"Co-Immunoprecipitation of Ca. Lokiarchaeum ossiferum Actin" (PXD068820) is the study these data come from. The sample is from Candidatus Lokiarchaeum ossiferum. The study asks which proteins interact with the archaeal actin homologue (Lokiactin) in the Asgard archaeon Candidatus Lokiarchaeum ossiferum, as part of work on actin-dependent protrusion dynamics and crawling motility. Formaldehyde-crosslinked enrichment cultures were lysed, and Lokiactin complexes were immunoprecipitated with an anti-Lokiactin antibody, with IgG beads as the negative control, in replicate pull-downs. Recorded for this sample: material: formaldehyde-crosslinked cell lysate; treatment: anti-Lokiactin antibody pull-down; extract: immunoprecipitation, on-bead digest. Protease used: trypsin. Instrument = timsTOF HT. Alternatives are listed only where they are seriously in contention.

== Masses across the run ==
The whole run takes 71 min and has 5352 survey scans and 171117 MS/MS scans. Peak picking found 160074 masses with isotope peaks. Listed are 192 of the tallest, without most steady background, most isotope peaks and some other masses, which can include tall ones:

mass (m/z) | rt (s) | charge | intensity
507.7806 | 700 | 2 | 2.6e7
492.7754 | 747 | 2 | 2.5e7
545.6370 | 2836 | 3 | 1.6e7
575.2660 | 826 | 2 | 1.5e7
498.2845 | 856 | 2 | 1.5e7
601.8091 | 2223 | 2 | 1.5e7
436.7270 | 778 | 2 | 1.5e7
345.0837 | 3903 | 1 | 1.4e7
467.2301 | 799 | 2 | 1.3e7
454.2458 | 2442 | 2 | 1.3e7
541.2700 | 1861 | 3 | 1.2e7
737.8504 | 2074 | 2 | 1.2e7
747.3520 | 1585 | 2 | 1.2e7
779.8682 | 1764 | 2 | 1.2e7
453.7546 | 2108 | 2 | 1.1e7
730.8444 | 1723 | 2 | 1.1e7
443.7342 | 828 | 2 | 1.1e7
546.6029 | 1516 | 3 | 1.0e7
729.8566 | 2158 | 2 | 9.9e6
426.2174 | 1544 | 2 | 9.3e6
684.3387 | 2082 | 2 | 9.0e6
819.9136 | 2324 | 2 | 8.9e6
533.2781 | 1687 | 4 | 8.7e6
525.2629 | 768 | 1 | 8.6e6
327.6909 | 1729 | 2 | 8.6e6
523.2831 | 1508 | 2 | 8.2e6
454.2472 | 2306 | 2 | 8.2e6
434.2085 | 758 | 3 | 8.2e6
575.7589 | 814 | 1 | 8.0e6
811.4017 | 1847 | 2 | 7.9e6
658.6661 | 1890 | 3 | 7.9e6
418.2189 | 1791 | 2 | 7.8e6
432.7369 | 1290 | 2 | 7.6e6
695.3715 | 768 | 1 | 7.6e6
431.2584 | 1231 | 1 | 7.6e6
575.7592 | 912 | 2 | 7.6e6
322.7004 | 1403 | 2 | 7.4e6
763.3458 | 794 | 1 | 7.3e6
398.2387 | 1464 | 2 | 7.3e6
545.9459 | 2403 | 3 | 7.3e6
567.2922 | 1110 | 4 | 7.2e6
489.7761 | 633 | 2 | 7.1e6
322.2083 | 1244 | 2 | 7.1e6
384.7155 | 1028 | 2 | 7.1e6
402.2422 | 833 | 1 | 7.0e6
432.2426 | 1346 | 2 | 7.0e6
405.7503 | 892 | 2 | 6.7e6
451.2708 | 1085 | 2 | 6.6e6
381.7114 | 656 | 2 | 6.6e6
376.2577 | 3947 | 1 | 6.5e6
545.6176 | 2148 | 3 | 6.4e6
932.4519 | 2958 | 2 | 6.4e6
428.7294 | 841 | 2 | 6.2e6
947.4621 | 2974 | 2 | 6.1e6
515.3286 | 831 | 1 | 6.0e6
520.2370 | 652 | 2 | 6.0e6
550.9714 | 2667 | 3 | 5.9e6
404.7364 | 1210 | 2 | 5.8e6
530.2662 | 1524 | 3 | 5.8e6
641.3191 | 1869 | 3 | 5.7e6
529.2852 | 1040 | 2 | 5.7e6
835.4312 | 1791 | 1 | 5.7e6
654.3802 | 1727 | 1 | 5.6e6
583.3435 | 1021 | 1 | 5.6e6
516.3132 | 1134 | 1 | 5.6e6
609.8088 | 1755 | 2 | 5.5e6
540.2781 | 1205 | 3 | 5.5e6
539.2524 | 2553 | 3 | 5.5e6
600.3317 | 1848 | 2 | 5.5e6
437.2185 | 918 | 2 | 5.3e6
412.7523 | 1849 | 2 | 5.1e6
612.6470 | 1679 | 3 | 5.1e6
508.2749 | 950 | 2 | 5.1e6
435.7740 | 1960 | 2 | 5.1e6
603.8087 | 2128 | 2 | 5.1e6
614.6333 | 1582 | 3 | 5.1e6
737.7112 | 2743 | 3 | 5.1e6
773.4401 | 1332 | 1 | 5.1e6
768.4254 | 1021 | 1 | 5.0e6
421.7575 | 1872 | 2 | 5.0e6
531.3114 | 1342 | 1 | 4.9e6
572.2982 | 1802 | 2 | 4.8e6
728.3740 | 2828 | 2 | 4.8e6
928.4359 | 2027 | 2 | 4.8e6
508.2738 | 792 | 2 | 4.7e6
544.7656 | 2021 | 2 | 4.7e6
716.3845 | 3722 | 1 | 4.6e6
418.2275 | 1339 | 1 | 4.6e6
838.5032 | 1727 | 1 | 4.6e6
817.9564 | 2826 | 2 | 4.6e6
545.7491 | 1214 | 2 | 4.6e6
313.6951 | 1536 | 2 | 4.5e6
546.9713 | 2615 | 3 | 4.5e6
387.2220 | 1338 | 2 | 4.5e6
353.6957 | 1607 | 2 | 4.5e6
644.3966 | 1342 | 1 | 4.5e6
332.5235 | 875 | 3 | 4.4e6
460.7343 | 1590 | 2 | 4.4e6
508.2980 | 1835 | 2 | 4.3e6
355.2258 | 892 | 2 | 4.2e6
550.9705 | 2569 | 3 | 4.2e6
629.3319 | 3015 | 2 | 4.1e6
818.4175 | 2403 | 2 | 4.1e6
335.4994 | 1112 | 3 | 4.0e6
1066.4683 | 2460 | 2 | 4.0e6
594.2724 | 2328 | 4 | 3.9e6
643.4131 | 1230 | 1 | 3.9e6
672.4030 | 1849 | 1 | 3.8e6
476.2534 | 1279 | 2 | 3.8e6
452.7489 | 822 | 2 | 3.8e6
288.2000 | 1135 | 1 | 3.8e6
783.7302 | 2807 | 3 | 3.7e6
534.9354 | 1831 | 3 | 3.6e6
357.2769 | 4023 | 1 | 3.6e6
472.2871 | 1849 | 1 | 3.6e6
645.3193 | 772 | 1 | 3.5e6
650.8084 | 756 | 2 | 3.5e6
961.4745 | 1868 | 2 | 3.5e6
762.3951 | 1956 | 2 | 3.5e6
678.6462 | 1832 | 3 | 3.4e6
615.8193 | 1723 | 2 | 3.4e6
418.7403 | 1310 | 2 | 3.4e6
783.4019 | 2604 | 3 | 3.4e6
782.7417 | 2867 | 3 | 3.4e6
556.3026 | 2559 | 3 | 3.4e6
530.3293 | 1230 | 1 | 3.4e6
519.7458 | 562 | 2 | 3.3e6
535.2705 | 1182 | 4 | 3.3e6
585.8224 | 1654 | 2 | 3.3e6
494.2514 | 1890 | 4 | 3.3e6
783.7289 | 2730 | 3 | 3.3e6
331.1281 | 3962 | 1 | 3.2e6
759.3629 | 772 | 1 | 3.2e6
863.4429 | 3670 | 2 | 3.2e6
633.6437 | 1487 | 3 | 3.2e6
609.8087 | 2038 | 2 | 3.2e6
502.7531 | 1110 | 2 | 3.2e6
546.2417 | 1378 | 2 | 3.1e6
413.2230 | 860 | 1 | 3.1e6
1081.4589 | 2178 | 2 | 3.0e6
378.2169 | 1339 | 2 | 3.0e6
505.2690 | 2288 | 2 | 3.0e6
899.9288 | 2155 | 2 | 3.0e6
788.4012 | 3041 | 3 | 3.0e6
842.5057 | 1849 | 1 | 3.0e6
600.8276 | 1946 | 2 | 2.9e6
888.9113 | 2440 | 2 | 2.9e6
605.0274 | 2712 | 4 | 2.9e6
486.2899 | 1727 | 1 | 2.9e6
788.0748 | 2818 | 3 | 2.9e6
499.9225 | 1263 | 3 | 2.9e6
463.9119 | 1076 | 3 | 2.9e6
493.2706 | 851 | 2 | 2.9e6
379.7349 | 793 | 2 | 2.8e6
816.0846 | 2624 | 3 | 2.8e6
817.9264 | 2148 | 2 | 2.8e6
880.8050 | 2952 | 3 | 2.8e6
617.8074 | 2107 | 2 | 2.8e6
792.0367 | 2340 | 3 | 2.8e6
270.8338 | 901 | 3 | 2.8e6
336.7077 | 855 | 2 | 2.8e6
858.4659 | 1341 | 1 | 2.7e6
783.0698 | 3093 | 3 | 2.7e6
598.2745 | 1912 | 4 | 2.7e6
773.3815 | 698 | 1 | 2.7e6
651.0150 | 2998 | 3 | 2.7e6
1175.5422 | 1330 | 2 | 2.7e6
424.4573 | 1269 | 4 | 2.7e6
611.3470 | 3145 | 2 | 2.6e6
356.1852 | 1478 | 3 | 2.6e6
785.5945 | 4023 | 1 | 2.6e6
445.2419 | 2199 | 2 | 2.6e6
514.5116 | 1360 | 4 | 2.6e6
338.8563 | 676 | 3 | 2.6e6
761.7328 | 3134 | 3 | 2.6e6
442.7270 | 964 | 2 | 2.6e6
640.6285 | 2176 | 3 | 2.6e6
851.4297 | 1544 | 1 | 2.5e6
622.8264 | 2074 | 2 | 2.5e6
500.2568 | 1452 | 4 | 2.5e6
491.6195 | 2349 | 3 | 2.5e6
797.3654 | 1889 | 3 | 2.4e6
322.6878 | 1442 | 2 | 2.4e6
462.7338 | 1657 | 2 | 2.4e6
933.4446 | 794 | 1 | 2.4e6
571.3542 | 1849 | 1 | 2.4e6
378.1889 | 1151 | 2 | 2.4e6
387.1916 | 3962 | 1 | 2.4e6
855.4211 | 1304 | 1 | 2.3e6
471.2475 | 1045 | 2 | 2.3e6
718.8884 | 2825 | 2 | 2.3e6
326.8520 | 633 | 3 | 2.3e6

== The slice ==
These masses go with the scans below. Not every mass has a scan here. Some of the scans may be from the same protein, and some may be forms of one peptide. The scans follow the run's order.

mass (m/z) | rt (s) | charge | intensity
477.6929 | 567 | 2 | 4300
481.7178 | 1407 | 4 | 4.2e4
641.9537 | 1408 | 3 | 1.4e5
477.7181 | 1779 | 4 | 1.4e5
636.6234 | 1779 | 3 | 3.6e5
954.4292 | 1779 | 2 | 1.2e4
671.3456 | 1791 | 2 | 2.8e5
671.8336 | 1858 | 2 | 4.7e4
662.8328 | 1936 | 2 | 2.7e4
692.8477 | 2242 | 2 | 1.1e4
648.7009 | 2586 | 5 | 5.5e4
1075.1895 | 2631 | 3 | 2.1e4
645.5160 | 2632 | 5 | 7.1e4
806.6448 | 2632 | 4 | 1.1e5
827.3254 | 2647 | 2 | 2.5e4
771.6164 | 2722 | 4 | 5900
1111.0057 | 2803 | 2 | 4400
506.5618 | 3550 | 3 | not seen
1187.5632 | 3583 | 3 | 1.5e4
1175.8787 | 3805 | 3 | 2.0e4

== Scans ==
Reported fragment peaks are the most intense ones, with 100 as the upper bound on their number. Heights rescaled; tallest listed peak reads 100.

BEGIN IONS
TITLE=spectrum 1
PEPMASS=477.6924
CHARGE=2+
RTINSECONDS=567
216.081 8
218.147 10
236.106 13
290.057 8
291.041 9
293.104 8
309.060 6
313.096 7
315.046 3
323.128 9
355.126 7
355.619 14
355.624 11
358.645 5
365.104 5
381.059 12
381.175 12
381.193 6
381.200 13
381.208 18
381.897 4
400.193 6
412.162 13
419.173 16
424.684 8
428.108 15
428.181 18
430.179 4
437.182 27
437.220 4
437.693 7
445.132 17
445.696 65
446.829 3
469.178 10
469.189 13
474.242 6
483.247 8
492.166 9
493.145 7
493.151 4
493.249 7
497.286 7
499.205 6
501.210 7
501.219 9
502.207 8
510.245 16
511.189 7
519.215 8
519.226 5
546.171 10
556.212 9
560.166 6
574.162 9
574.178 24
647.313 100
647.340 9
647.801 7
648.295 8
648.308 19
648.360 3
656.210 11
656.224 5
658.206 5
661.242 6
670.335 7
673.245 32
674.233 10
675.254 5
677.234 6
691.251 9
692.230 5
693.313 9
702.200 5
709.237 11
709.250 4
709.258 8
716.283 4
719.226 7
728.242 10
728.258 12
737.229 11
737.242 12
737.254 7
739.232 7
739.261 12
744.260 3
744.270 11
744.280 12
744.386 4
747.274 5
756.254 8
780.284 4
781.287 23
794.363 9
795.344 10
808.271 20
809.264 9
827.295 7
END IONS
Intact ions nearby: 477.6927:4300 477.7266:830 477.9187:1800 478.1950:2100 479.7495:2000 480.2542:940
Peptide: C(+57.02)M(+15.99)HEYAK - confident
Assigned peaks:
218.15: y2
290.06: b2-H2O
381.21: y3
445.13: b3
445.70: precursor-CH4SO²⁺
469.18: precursor-NH3²⁺
501.21: int HEYA
574.18: b4
647.31: y5
709.24: a5
719.23: b5-H2O
737.24: b5
744.28: b6-CH4SO
780.28: a6
794.36: y6
808.27: b6

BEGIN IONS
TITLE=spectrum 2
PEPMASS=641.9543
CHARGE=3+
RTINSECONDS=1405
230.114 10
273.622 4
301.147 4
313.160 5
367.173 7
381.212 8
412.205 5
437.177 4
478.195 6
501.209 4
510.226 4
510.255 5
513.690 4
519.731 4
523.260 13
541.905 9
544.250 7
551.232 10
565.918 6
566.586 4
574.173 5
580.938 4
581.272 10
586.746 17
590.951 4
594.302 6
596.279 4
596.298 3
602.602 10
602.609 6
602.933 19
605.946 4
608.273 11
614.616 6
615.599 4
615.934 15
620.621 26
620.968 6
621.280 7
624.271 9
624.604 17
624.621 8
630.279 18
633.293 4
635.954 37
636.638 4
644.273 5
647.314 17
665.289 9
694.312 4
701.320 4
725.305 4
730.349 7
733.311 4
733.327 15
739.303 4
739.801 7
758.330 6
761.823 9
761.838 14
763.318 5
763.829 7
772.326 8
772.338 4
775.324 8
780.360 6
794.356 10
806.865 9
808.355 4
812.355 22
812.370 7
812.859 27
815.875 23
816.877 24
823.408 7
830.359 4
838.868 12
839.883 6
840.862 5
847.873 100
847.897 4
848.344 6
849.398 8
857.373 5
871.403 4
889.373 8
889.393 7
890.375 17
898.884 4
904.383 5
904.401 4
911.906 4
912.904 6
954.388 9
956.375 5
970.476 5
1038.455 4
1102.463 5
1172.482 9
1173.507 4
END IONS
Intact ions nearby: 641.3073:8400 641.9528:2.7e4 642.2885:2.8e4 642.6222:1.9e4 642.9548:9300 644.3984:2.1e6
Compared with scan 1, the neutral mass is about 969.47 Da heavier. Recurring here: scan 1's y3, y5 and y6.
Peptide: TQATGHGVAFC(+57.02)M(+15.99)HEYAK - confident
Assigned peaks:
230.11: b2
301.15: b3
367.17: int ATGH
381.21: y3
412.21: b9²⁺
501.21: int HEYA
510.26: y4
541.91: y14³⁺
551.23: y8²⁺
574.17: int C(+57.02)M(+15.99)HE
586.75: y9²⁺
596.28: b6
608.27: y16³⁺
620.62: precursor-CH4SO³⁺
630.28: y5-NH3
635.95: precursor-H2O³⁺
647.31: y5
701.32: y12-CH4SO²⁺
730.35: y6-CH4SO
733.33: y12²⁺
761.84: y13²⁺
763.32: b14-H2O²⁺
772.33: b14²⁺
780.36: y14-CH4SO²⁺
794.36: y6
812.36: y14²⁺
812.86: y14²⁺ M+1
815.88: y15-CH4SO²⁺
823.41: b9
838.87: y15-H2O²⁺
847.87: y15²⁺
889.37: b16²⁺
911.91: y16²⁺
954.39: y7
970.48: b10
1172.48: y9

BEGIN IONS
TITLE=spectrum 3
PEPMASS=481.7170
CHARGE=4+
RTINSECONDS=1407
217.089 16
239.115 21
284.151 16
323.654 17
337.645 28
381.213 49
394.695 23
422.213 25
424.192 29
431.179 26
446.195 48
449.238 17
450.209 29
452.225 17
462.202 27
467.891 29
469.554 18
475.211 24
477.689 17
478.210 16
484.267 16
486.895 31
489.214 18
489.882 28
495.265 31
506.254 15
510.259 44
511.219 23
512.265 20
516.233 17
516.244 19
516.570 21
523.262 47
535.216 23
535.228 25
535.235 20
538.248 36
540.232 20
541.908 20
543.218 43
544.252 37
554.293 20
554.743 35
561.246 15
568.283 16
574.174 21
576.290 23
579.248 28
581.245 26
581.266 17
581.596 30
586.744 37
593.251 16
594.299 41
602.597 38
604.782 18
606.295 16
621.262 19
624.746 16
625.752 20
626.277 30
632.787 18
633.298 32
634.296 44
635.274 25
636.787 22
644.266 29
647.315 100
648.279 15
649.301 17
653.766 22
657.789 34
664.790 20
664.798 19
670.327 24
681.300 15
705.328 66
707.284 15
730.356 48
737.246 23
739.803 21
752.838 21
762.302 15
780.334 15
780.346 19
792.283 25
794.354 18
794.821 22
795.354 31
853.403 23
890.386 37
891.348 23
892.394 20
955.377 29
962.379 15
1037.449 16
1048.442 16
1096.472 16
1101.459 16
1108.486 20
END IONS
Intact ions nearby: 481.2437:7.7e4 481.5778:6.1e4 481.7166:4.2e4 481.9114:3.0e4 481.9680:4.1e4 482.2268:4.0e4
The same neutral mass as scan 2, at another charge and at about the same time. Recurring here: scan 2's y3, y4, y5, y6, y9²⁺ and y14³⁺.
Peptide: TQATGHGVAFC(+57.02)M(+15.99)HEYAK - confident
Assigned peaks:
381.21: y3
477.69: y7²⁺
489.21: y12³⁺
510.26: y4
541.91: y14³⁺
579.25: b6-NH3
586.74: y9²⁺
593.25: b16³⁺
647.32: y5
664.79: y11²⁺
730.36: y6-CH4SO
752.84: y13-H2O²⁺
794.35: y6
890.39: y7-CH4SO
1037.45: y8-CH4SO
1101.46: y8
1108.49: y9-CH4SO

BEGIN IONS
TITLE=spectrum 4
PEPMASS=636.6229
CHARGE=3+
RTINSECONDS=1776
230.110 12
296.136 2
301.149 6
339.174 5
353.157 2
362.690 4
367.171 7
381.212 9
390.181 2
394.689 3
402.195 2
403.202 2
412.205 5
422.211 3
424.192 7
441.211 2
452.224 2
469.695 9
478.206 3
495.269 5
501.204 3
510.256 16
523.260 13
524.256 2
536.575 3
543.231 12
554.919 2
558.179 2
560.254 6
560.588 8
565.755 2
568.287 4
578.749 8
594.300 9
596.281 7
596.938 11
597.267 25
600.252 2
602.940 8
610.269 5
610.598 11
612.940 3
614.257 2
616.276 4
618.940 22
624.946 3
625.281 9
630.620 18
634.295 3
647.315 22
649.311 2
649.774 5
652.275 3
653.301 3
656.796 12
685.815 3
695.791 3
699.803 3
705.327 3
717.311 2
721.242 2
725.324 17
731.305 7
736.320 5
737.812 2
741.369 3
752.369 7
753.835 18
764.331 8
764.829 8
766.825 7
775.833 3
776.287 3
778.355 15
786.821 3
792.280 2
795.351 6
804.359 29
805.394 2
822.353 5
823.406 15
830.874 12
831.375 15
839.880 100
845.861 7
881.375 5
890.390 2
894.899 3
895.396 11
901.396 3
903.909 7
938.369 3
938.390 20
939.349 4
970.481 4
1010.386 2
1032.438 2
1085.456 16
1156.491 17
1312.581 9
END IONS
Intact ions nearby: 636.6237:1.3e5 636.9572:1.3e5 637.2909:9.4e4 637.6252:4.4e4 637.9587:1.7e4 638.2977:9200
Relative to scan 3, this peptide measures about 15.99 Da lighter. Shared peaks include scan 3's y3, y4 and y5. Shifted by that mass, divided by the ion's charge: scan 3's y6 to 778.36, y7²⁺ to 469.70, y8 to 1085.46, y9²⁺ to 578.75, y11²⁺ to 656.80.
Peptide: TQATGHGVAFC(+57.02)MHEYAK - confident
Assigned peaks:
230.11: b2
296.14: int TGH
301.15: b3
353.16: int TGHG
367.17: int ATGH
381.21: y3
402.20: b4
403.20: b9-H2O²⁺
412.21: b9²⁺
441.21: b5-H2O
469.70: y7²⁺
510.26: y4
536.58: y14³⁺
543.23: y8²⁺
558.18: int C(+57.02)MHE
560.25: y15³⁺
560.59: y15³⁺ M+1
565.76: b11²⁺
568.29: a6
578.75: y9²⁺
596.28: b6
602.94: y16³⁺
630.62: precursor-H2O³⁺
647.32: y5
653.30: b7
656.80: y11²⁺
699.80: b13²⁺
725.32: y12²⁺
752.37: b8
753.84: y13²⁺
764.33: b14²⁺
764.83: b14²⁺ M+1
778.36: y6
795.35: y14-H2O²⁺
804.36: y14²⁺
805.39: b9-H2O
823.41: b9
830.87: y15-H2O²⁺
831.38: y15-NH3²⁺
839.88: y15²⁺
845.86: b15²⁺
881.38: b16²⁺
894.90: y16-H2O²⁺
895.40: y16-NH3²⁺
903.91: y16²⁺
938.39: y7
970.48: b10
1085.46: y8
1156.49: y9
1312.58: y11

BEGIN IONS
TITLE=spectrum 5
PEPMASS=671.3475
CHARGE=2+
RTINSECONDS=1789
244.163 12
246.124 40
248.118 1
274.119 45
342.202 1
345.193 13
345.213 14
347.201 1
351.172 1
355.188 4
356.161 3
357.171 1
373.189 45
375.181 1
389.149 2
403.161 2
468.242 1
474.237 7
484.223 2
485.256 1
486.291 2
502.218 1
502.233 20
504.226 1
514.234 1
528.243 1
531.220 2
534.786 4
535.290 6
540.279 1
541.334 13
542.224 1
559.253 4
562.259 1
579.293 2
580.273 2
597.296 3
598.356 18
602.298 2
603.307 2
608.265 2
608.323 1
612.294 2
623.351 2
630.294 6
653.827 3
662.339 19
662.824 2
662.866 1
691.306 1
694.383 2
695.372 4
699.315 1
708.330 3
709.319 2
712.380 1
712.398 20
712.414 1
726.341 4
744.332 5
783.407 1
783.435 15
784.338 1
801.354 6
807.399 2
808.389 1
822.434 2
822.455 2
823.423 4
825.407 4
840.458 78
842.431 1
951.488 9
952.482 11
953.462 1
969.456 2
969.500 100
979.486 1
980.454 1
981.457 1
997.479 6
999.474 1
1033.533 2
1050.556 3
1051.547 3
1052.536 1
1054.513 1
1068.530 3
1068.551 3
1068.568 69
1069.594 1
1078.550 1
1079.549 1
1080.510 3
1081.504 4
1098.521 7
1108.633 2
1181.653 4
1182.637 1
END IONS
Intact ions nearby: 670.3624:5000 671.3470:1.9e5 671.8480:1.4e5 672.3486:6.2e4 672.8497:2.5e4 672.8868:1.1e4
Peptide: C(+57.02)LVEGANGPVTPK - confident
Assigned peaks:
244.16: y2
246.12: a2
274.12: b2
342.20: int LVE
345.19: a3
345.21: y3
373.19: b3
474.24: a4
484.22: b4-H2O
485.26: y10²⁺
502.23: b4
534.79: y11²⁺
541.33: y5
559.25: b5
598.36: y6
602.30: a6
630.29: b6
662.34: precursor-H2O²⁺
662.82: precursor-NH3²⁺
694.38: y7-H2O
695.37: y7-NH3
712.40: y7
744.33: b7
783.44: y8
784.34: b8-NH3
801.35: b8
822.46: y9-H2O
823.42: y9-NH3
840.46: y9
951.49: y10-H2O
952.48: y10-NH3
969.50: y10
980.45: b10-NH3
997.48: b10
1050.56: y11-H2O
1051.55: y11-NH3
1068.57: y11
1080.51: b11-H2O
1081.50: b11-NH3
1098.52: b11
1181.65: y12

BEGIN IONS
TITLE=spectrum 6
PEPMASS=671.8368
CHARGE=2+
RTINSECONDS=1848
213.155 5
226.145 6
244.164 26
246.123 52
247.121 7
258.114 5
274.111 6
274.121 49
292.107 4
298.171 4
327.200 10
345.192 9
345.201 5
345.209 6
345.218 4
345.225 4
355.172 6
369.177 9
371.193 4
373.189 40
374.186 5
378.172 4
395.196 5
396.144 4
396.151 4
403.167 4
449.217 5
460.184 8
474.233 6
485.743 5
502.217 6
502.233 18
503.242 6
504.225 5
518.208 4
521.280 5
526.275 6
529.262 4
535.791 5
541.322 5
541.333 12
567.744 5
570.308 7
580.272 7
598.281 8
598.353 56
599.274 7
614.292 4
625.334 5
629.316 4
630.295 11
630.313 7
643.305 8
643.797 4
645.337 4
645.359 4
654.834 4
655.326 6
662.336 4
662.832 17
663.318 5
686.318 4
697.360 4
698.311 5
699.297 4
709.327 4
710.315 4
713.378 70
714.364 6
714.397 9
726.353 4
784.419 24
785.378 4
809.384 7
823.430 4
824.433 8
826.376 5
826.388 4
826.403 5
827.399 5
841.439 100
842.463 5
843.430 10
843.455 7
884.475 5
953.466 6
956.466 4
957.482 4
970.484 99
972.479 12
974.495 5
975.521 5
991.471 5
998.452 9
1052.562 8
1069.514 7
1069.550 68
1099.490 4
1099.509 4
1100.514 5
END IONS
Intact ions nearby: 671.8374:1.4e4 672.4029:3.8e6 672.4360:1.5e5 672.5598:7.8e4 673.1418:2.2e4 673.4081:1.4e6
Against scan 5, this peptide measures about 0.98 Da heavier. Shared peaks include scan 5's b2, b3, b4, b6, y2, y3, y5 and y6. Moved by the same mass: scan 5's b10 to 998.45, b11 to 1099.51, y7 to 713.38, y8 to 784.42, y9 to 841.44.
Peptide: C(+57.02)LVEGAN(+0.98)GPVTPK - confident
Assigned peaks:
244.16: y2
246.12: a2
274.12: b2
327.20: y3-H2O
345.19: a3
345.21: y3
369.18: int N(+0.98)GPV
373.19: b3
474.23: a4
485.74: y10²⁺
502.23: b4
526.28: y11-H2O²⁺
541.33: y5
598.35: y6
630.30: b6
662.83: precursor-H2O²⁺
663.32: precursor-NH3²⁺
713.38: y7
784.42: y8
823.43: y9-H2O
841.44: y9
953.47: y10-NH3
970.48: y10
998.45: b10
1069.55: y11
1099.51: b11
1100.51: b11 M+1

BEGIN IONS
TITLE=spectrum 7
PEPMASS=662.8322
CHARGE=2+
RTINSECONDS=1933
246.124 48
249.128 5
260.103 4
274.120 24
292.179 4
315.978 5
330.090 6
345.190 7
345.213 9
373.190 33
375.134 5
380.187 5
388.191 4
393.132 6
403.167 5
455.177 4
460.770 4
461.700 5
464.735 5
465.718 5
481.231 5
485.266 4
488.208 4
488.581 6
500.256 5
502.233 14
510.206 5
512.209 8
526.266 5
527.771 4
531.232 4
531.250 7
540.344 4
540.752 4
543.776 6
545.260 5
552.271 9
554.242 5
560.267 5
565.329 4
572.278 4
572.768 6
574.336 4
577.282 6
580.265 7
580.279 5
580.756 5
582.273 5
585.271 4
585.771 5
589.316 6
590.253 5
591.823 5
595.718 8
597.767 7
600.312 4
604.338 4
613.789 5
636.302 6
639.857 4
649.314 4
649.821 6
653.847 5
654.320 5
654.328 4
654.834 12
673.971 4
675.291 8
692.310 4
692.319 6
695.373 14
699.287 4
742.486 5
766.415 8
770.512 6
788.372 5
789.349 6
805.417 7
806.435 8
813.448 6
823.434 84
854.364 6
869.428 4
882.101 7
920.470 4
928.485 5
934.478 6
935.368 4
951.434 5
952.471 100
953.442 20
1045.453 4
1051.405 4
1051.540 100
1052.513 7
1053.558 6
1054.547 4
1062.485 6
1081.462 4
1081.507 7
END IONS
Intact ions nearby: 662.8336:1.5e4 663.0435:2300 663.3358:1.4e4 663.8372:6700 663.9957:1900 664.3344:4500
Relative to scan 5, the neutral mass is about 17.03 Da lighter. Shared peaks include that scan's b2, b3, b4 and y3. Shifted by that mass: scan 5's b11 to 1081.51, y7 to 695.37, y8 to 766.42, y9 to 823.43, y10 to 952.47.
Peptide: C(+57.02)LVEGAN(-17.03)GPVTPK - likely
Assigned peaks:
246.12: a2
274.12: b2
345.19: a3
345.21: y3
373.19: b3
502.23: b4
526.27: y11²⁺
654.32: precursor-NH3²⁺
695.37: y7
766.42: y8
805.42: y9-H2O
823.43: y9
952.47: y10
1051.54: y11
1081.51: b11

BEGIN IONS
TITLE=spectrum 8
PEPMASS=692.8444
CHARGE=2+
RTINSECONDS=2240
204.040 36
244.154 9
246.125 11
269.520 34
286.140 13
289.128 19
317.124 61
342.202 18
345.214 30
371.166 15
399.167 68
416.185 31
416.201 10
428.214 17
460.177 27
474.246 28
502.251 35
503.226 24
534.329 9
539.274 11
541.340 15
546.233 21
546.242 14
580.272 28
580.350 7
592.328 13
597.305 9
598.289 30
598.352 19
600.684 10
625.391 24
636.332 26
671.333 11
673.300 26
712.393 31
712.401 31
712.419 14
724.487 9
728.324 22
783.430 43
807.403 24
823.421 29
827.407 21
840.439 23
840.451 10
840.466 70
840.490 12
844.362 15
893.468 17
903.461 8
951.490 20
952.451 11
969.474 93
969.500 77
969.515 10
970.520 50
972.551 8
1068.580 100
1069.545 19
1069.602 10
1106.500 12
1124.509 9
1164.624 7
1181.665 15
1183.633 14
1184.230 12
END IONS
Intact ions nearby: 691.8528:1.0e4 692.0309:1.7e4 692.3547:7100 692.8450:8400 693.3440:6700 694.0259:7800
Against scan 5, this peptide measures about 42.99 Da heavier. Shared peaks include scan 5's y5, y6, y7, y8, y9, y10, y11 and y12. Moved by the same mass: that scan's b6 to 673.30, b8 to 844.36.
Peptide: (+43.01)-C(+57.02)LVEGANGPVTPK - probable
Assigned peaks:
204.04: b1
286.14: int VEG
289.13: a2
317.12: b2
342.20: int LVE
345.21: y3
416.20: b3
541.34: y5
580.35: y6-H2O
598.35: y6
673.30: b6
712.40: y7
783.43: y8
823.42: y9-NH3
840.45: y9
844.36: b8
951.49: y10-H2O
969.50: y10
1068.58: y11
1124.51: b11-NH3
1164.62: y12-NH3
1181.67: y12

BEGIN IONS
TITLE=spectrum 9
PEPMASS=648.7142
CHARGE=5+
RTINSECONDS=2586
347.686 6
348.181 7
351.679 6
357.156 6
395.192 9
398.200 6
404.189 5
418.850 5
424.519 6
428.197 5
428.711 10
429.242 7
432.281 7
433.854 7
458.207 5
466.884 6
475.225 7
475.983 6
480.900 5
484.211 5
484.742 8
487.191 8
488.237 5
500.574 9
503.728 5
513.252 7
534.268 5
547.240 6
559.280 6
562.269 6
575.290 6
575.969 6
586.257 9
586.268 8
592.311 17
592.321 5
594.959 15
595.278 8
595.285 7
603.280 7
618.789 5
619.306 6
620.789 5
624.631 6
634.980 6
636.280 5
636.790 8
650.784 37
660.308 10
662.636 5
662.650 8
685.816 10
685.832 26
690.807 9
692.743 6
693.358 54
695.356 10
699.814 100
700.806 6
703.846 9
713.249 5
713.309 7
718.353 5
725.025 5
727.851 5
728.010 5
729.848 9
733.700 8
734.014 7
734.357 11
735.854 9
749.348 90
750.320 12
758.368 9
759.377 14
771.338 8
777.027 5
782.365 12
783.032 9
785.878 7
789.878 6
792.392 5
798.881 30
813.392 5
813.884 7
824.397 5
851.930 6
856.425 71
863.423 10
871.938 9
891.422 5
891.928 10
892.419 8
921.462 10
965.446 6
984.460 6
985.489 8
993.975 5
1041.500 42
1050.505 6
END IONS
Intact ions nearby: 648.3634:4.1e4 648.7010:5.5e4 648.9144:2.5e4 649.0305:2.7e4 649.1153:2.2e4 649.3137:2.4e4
Peptide: RHNM(+15.99)KPEEC(+57.02)TVVVQGFGNVGQYTC(+57.02)LTAK - probable
Assigned peaks:
428.71: y7²⁺
432.28: y4
433.85: b10³⁺
466.88: b11³⁺
562.27: y10-NH3²⁺
575.29: y5-NH3
592.31: y5
619.31: y11-NH3²⁺
662.65: b17³⁺
690.81: b11-H2O²⁺
693.36: y6
699.81: b11²⁺
729.85: y13²⁺
749.35: b12²⁺
758.37: y14²⁺
789.88: b13-H2O²⁺
798.88: b13²⁺
813.39: y15-H2O²⁺
813.88: y15-NH3²⁺
856.43: y7
863.42: y16-NH3²⁺
871.94: y16²⁺
891.42: b15²⁺
891.93: b15²⁺ M+1
892.42: b7-NH3
921.46: y17²⁺
984.46: b17-H2O²⁺
1041.50: y9
1050.51: b18²⁺

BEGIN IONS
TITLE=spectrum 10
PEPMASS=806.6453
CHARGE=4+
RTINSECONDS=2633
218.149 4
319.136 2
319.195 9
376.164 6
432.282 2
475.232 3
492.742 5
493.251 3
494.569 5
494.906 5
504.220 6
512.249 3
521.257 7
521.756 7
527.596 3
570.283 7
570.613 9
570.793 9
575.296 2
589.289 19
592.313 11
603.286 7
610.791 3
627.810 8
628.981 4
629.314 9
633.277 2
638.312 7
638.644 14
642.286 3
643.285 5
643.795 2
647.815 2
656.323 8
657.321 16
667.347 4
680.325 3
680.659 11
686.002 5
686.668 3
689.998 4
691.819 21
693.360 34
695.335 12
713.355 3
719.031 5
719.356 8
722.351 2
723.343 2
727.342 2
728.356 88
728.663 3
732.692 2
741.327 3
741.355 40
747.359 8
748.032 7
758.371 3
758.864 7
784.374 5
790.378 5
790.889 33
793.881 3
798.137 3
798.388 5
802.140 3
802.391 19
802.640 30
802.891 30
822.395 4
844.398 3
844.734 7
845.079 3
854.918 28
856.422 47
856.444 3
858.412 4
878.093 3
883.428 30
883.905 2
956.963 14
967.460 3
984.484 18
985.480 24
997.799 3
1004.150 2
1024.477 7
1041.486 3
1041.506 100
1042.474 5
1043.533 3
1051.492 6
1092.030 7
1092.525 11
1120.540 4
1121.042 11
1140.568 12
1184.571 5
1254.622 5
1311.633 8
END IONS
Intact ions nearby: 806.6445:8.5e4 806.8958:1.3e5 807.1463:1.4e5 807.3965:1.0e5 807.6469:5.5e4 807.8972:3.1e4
Compared with scan 9, this peptide measures about 15.98 Da lighter. Recurring here: that scan's y4, y5, y6, y7, y9 and y14²⁺. Moved by the same mass, divided by the ion's charge: scan 9's b11²⁺ to 691.82, b12²⁺ to 741.36, b13²⁺ to 790.89, b15²⁺ to 883.43, b17³⁺ to 657.32.
Peptide: RHNMKPEEC(+57.02)TVVVQGFGNVGQYTC(+57.02)LTAK - confident
Assigned peaks:
218.15: y2
319.20: y3
376.16: int GFGN
432.28: y4
492.74: y8²⁺
494.57: b12³⁺
494.91: b12³⁺ M+1
512.25: y9-H2O²⁺
521.26: y9²⁺
521.76: y9²⁺ M+1
527.60: b13³⁺
570.28: b14³⁺
570.61: b14³⁺ M+1
570.79: y10²⁺
575.30: y5-NH3
589.29: b15³⁺
592.31: y5
627.81: y11²⁺
633.28: b10-H2O²⁺
638.31: b16³⁺
638.64: b16³⁺ M+1
642.29: b10²⁺
647.82: y12-NH3²⁺
656.32: y12²⁺
657.32: b17³⁺
667.35: b5
691.82: b11²⁺
693.36: y6
695.34: b18³⁺
728.36: b19³⁺
741.36: b12²⁺
747.36: b20³⁺
758.37: y14²⁺
790.89: b13²⁺
802.14: precursor-H2O⁴⁺
802.39: precursor-NH3⁴⁺
802.64: precursor-NH3⁴⁺ M+1
802.89: precursor-NH3⁴⁺ M+2
822.40: y15²⁺
844.40: b22³⁺
844.73: b22³⁺ M+1
854.92: b14²⁺
856.42: y7
878.09: b23³⁺
883.43: b15²⁺
956.96: b16²⁺
967.46: y8-NH3
984.48: y8
985.48: b17²⁺
1024.48: y9-NH3
1041.51: y9
1092.03: b19²⁺
1092.53: y20-H2O²⁺
1120.54: b20²⁺
1121.04: b20²⁺ M+1
1140.57: y10
1184.57: b21²⁺
1254.62: y11
1311.63: y12

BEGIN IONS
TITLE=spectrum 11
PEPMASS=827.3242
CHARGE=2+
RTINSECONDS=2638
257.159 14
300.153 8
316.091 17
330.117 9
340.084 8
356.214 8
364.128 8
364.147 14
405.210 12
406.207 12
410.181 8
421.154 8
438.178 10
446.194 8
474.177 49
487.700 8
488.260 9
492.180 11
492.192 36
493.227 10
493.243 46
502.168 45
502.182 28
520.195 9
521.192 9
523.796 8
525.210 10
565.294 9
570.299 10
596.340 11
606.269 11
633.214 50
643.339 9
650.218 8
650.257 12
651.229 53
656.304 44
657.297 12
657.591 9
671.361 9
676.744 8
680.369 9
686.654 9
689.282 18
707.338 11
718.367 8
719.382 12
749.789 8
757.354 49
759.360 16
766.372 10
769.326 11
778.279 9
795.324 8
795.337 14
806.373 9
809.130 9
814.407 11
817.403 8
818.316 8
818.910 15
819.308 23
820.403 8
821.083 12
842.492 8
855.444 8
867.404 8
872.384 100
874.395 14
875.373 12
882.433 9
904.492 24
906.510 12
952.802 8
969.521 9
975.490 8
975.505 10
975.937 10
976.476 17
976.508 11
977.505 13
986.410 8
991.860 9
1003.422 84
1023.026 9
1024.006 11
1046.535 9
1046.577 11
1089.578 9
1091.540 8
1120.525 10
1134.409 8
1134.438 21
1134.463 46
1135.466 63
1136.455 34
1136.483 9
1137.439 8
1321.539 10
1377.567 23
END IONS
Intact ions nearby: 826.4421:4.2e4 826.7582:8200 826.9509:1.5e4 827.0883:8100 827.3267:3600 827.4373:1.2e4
Peptide: EM(+15.99)GWMMDTYSMQK - confident
Assigned peaks:
257.16: y2-H2O
316.09: b3-H2O
406.21: y3
492.19: a4
493.24: y4
502.18: b4-H2O
520.20: b4
633.21: b5-H2O
651.23: b5
656.30: y5
689.28: y11²⁺
757.35: y6
795.32: precursor-CH4SO²⁺
818.32: precursor-H2O²⁺
872.38: y7
986.41: y8-NH3
1003.42: y8
1134.46: y9
1135.47: y9 M+1
1377.57: y11

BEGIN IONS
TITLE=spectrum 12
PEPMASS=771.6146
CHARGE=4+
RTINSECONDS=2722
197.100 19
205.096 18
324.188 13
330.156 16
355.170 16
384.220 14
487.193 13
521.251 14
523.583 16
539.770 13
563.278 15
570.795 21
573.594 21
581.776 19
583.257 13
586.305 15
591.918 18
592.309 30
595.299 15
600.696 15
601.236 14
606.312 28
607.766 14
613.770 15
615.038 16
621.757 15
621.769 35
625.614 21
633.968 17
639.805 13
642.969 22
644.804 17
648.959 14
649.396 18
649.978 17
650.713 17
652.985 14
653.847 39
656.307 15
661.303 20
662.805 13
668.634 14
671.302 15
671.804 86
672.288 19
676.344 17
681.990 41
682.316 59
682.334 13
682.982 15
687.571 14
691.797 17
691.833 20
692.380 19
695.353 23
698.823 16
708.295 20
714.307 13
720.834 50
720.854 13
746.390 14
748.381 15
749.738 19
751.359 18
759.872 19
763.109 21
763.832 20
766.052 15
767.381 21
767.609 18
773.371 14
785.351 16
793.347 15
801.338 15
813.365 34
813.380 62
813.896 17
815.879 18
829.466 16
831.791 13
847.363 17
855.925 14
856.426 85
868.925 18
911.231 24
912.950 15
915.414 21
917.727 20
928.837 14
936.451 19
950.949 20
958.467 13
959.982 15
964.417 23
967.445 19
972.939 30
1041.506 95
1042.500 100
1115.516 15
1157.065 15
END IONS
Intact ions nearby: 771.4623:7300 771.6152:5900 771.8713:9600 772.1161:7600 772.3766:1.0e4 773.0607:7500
Against scan 9, the neutral mass is about 156.11 Da lighter. The peaks in common include that scan's y5, y7 and y9. Moved by the same mass, divided by the ion's charge: that scan's b11²⁺ to 621.77 (b10²⁺ here), b12²⁺ to 671.30 (b11²⁺ here), b13²⁺ to 720.83 (b12²⁺ here), b15²⁺ to 813.38 (b14²⁺ here).
Peptide: HNM(+15.99)KPEEC(+57.02)TVVVQGFGNVGQYTC(+57.02)LTAK - probable
Assigned peaks:
521.25: y9²⁺
523.58: b13³⁺
570.80: y10²⁺
592.31: y5
621.77: b10²⁺
671.30: b11²⁺
676.34: y6-NH3
720.83: b12²⁺
720.85: y13-H2O²⁺
813.38: b14²⁺
813.90: y15-NH3²⁺
856.43: y7
912.95: y17-NH3²⁺
915.41: b16²⁺
967.45: y8-NH3
1041.51: y9
1042.50: y9 M+1
1157.07: y21-H2O²⁺

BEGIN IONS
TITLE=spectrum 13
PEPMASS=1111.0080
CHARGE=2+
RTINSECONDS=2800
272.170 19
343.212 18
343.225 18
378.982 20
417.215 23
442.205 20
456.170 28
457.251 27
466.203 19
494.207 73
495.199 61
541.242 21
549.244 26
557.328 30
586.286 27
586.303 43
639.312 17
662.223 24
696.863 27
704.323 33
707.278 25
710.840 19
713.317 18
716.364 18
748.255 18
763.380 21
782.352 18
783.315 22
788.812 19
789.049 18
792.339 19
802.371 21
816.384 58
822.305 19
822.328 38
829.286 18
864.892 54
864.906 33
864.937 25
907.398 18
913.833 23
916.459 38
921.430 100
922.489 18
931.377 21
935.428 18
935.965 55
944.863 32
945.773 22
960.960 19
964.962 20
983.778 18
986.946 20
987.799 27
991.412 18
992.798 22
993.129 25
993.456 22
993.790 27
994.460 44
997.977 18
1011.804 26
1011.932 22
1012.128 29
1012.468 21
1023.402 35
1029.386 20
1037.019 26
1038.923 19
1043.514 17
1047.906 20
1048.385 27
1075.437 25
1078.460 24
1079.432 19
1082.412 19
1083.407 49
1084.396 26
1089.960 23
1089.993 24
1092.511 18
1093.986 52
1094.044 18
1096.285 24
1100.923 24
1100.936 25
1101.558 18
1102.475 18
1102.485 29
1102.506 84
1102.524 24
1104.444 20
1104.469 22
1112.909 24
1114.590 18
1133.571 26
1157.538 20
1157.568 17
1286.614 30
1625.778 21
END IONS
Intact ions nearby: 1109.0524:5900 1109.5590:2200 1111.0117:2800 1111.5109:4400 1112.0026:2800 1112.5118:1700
Peptide: TFMNPC(+57.02)ALENQVTEENAPR - confident
Assigned peaks:
272.17: y2
343.21: y3
457.25: y4
494.21: b4
586.29: y5
816.38: y7
822.33: b7
921.43: y16²⁺
935.43: b8
986.95: y17²⁺
1043.51: y9
1102.49: precursor-NH3²⁺
1157.57: y10
1286.61: y11

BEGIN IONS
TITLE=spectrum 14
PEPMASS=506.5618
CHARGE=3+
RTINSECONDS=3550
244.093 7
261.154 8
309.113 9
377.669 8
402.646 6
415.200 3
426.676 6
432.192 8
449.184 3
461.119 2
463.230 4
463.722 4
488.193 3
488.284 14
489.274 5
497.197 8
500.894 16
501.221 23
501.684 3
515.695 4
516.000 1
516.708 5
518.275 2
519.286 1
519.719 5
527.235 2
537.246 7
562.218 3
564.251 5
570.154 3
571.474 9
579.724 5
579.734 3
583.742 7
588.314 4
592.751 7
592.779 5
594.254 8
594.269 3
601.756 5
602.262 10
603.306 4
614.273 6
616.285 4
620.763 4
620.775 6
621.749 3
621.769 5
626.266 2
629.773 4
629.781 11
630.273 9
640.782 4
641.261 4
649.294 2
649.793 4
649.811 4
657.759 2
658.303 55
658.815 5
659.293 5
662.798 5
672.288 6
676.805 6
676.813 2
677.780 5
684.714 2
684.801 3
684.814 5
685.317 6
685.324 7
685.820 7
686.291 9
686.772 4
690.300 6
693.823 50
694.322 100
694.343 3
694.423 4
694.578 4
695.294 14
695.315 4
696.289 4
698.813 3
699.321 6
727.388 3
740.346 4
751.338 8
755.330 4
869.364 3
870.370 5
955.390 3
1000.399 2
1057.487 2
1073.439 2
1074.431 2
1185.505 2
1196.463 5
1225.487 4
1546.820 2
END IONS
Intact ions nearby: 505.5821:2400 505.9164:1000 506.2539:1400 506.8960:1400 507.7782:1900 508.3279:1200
Peptide: MALFWDLDQVNK plus a calcium ion in place of two protons (+37.947 Da), site not determined - probable
Assigned peaks:
261.15: y2
377.67: y6²⁺
426.68: y7-NH3²⁺
449.18: int FWD
463.23: b4
488.28: y4
500.89: precursor-NH3³⁺
518.28: int ALFW
519.72: y8-NH3²⁺
592.75: y9-H2O²⁺
601.76: y9²⁺
641.26: y5
649.29: y10-H2O²⁺
649.79: y10-NH3²⁺
658.30: y10²⁺
684.81: y11-H2O²⁺
685.32: y11-NH3²⁺
685.82: y11-NH3²⁺ M+1
693.82: y11²⁺
869.36: y7
1185.51: y9-NH3

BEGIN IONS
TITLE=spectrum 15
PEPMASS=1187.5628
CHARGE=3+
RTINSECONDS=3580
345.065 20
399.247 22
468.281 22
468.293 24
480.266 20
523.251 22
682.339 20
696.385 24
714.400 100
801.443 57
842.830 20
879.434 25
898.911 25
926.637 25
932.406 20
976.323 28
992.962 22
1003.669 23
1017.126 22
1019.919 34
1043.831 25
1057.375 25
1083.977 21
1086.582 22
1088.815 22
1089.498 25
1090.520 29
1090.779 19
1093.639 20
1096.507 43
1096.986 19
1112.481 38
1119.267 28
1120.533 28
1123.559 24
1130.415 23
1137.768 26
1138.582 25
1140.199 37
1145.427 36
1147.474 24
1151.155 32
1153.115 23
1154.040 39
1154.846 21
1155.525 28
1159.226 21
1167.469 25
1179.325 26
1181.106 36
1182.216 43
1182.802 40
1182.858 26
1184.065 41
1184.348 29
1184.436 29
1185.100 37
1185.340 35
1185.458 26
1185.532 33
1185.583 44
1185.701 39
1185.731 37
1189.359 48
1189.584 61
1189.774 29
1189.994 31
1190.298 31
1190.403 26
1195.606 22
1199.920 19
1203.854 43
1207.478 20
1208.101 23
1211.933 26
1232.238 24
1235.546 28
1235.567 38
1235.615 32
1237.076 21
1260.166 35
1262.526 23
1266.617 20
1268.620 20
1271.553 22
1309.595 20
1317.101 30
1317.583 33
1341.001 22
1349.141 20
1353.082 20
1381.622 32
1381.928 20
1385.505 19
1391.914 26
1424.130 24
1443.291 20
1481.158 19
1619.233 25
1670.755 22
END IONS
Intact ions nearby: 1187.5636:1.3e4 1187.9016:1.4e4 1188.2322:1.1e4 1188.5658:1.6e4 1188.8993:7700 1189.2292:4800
Peptide: none found

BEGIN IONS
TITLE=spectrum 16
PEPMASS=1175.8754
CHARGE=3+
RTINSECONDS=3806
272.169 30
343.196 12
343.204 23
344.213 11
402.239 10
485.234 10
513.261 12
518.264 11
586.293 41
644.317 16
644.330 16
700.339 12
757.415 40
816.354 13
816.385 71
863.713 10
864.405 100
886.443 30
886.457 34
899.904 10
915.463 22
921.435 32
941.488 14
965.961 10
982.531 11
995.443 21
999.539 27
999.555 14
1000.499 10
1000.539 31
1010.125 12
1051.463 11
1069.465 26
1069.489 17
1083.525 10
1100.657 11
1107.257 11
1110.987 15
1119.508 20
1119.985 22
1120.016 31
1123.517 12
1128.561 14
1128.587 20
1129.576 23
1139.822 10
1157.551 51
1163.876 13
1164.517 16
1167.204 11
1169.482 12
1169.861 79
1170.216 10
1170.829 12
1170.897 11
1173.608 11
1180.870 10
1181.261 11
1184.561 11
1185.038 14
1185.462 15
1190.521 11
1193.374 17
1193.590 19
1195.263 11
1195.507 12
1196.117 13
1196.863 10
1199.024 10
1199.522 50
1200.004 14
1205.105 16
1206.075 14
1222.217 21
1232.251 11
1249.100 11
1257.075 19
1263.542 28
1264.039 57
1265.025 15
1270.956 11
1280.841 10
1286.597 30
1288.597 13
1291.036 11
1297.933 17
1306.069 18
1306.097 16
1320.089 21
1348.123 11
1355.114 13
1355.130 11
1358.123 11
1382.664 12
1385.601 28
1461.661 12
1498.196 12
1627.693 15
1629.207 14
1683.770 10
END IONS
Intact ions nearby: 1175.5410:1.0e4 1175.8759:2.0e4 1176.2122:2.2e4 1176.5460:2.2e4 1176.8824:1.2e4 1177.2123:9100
Peptide: ISNSELLELEC(+57.02)TFM(+15.99)NPC(+57.02)ALENQVTEENAPR picked at isotope +1 - likely or ISNSELLELEC(+57.02)TFM(+15.99)N(+0.98)PC(+57.02)ALENQVTEENAPR - unlikely
A deamidated peptide is hard to tell from a heavier isotope of the unmodified one.
Assigned peaks, assuming the first:
272.17: y2
343.20: y3
485.23: int LENQ
513.26: y9-H2O²⁺
586.29: y5
644.33: b6
700.34: y12²⁺
757.42: b7
816.39: y7
864.41: y15²⁺
886.46: b8
915.46: y8
921.44: y16²⁺
999.54: b9
1000.54: b9 M+1
1128.59: b10
1157.55: y10
1169.86: precursor-NH3³⁺
1190.52: y20-NH3²⁺
1199.02: y20²⁺
1199.52: y20²⁺ M+1
1263.54: y21²⁺
1264.04: y21²⁺ M+1
1286.60: y11
1288.60: b11
1320.09: y22²⁺
1382.66: y12-NH3
1683.77: b14

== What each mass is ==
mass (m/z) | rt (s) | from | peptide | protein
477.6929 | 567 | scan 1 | C(+57.02)M(+15.99)HEYAK | Glutamate dehydrogenase (A0ABY6HZ48)
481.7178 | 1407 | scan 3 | TQATGHGVAFC(+57.02)M(+15.99)HEYAK | Glutamate dehydrogenase (A0ABY6HZ48)
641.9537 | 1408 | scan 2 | TQATGHGVAFC(+57.02)M(+15.99)HEYAK | Glutamate dehydrogenase (A0ABY6HZ48)
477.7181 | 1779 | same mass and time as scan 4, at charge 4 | TQATGHGVAFC(+57.02)MHEYAK | Glutamate dehydrogenase (A0ABY6HZ48)
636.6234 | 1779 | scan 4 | TQATGHGVAFC(+57.02)MHEYAK | Glutamate dehydrogenase (A0ABY6HZ48)
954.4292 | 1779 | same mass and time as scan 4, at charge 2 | TQATGHGVAFC(+57.02)MHEYAK | Glutamate dehydrogenase (A0ABY6HZ48)
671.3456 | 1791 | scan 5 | C(+57.02)LVEGANGPVTPK | Glutamate dehydrogenase (A0ABY6HZ48)
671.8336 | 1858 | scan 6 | C(+57.02)LVEGAN(+0.98)GPVTPK | Glutamate dehydrogenase (A0ABY6HZ48)
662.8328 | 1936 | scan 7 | C(+57.02)LVEGAN(-17.03)GPVTPK (uncertain) | Glutamate dehydrogenase (A0ABY6HZ48), if the peptide is right
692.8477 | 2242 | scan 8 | (+43.01)-C(+57.02)LVEGANGPVTPK | Glutamate dehydrogenase (A0ABY6HZ48)
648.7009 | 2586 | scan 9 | RHNM(+15.99)KPEEC(+57.02)TVVVQGFGNVGQYTC(+57.02)LTAK | Glutamate dehydrogenase (A0ABY6HZ48)
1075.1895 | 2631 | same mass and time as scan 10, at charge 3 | RHNMKPEEC(+57.02)TVVVQGFGNVGQYTC(+57.02)LTAK | Glutamate dehydrogenase (A0ABY6HZ48)
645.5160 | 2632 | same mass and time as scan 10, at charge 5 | RHNMKPEEC(+57.02)TVVVQGFGNVGQYTC(+57.02)LTAK | Glutamate dehydrogenase (A0ABY6HZ48)
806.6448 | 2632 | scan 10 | RHNMKPEEC(+57.02)TVVVQGFGNVGQYTC(+57.02)LTAK | Glutamate dehydrogenase (A0ABY6HZ48)
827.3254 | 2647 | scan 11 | EM(+15.99)GWMMDTYSMQK | Glutamate dehydrogenase (A0ABY6HZ48)
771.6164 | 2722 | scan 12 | HNM(+15.99)KPEEC(+57.02)TVVVQGFGNVGQYTC(+57.02)LTAK | Glutamate dehydrogenase (A0ABY6HZ48)
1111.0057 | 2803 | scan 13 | TFMNPC(+57.02)ALENQVTEENAPR | Glutamate dehydrogenase (A0ABY6HZ48)
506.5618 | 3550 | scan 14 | MALFWDLDQVNK, carrying a calcium ion in place of two protons (+37.947 Da) at an undetermined site | Glutamate dehydrogenase (A0ABY6HZ48)
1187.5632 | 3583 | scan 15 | unlabelled | -
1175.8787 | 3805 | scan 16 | ISNSELLELEC(+57.02)TFM(+15.99)NPC(+57.02)ALENQVTEENAPR picked at isotope +1 (uncertain) | Glutamate dehydrogenase (A0ABY6HZ48)

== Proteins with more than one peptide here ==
- Scans 1, 2, 3, 4, 5, 6, 8, 9, 10, 11, 12, 13, 14 and 16: 9 peptides of Glutamate dehydrogenase (NEF87_004432, A0ABY6HZ48). These scans cover residues 153-165, 187-231, 279-308, 313-325 and 360-371 of its 418 residues. Scan 7 may belong here too.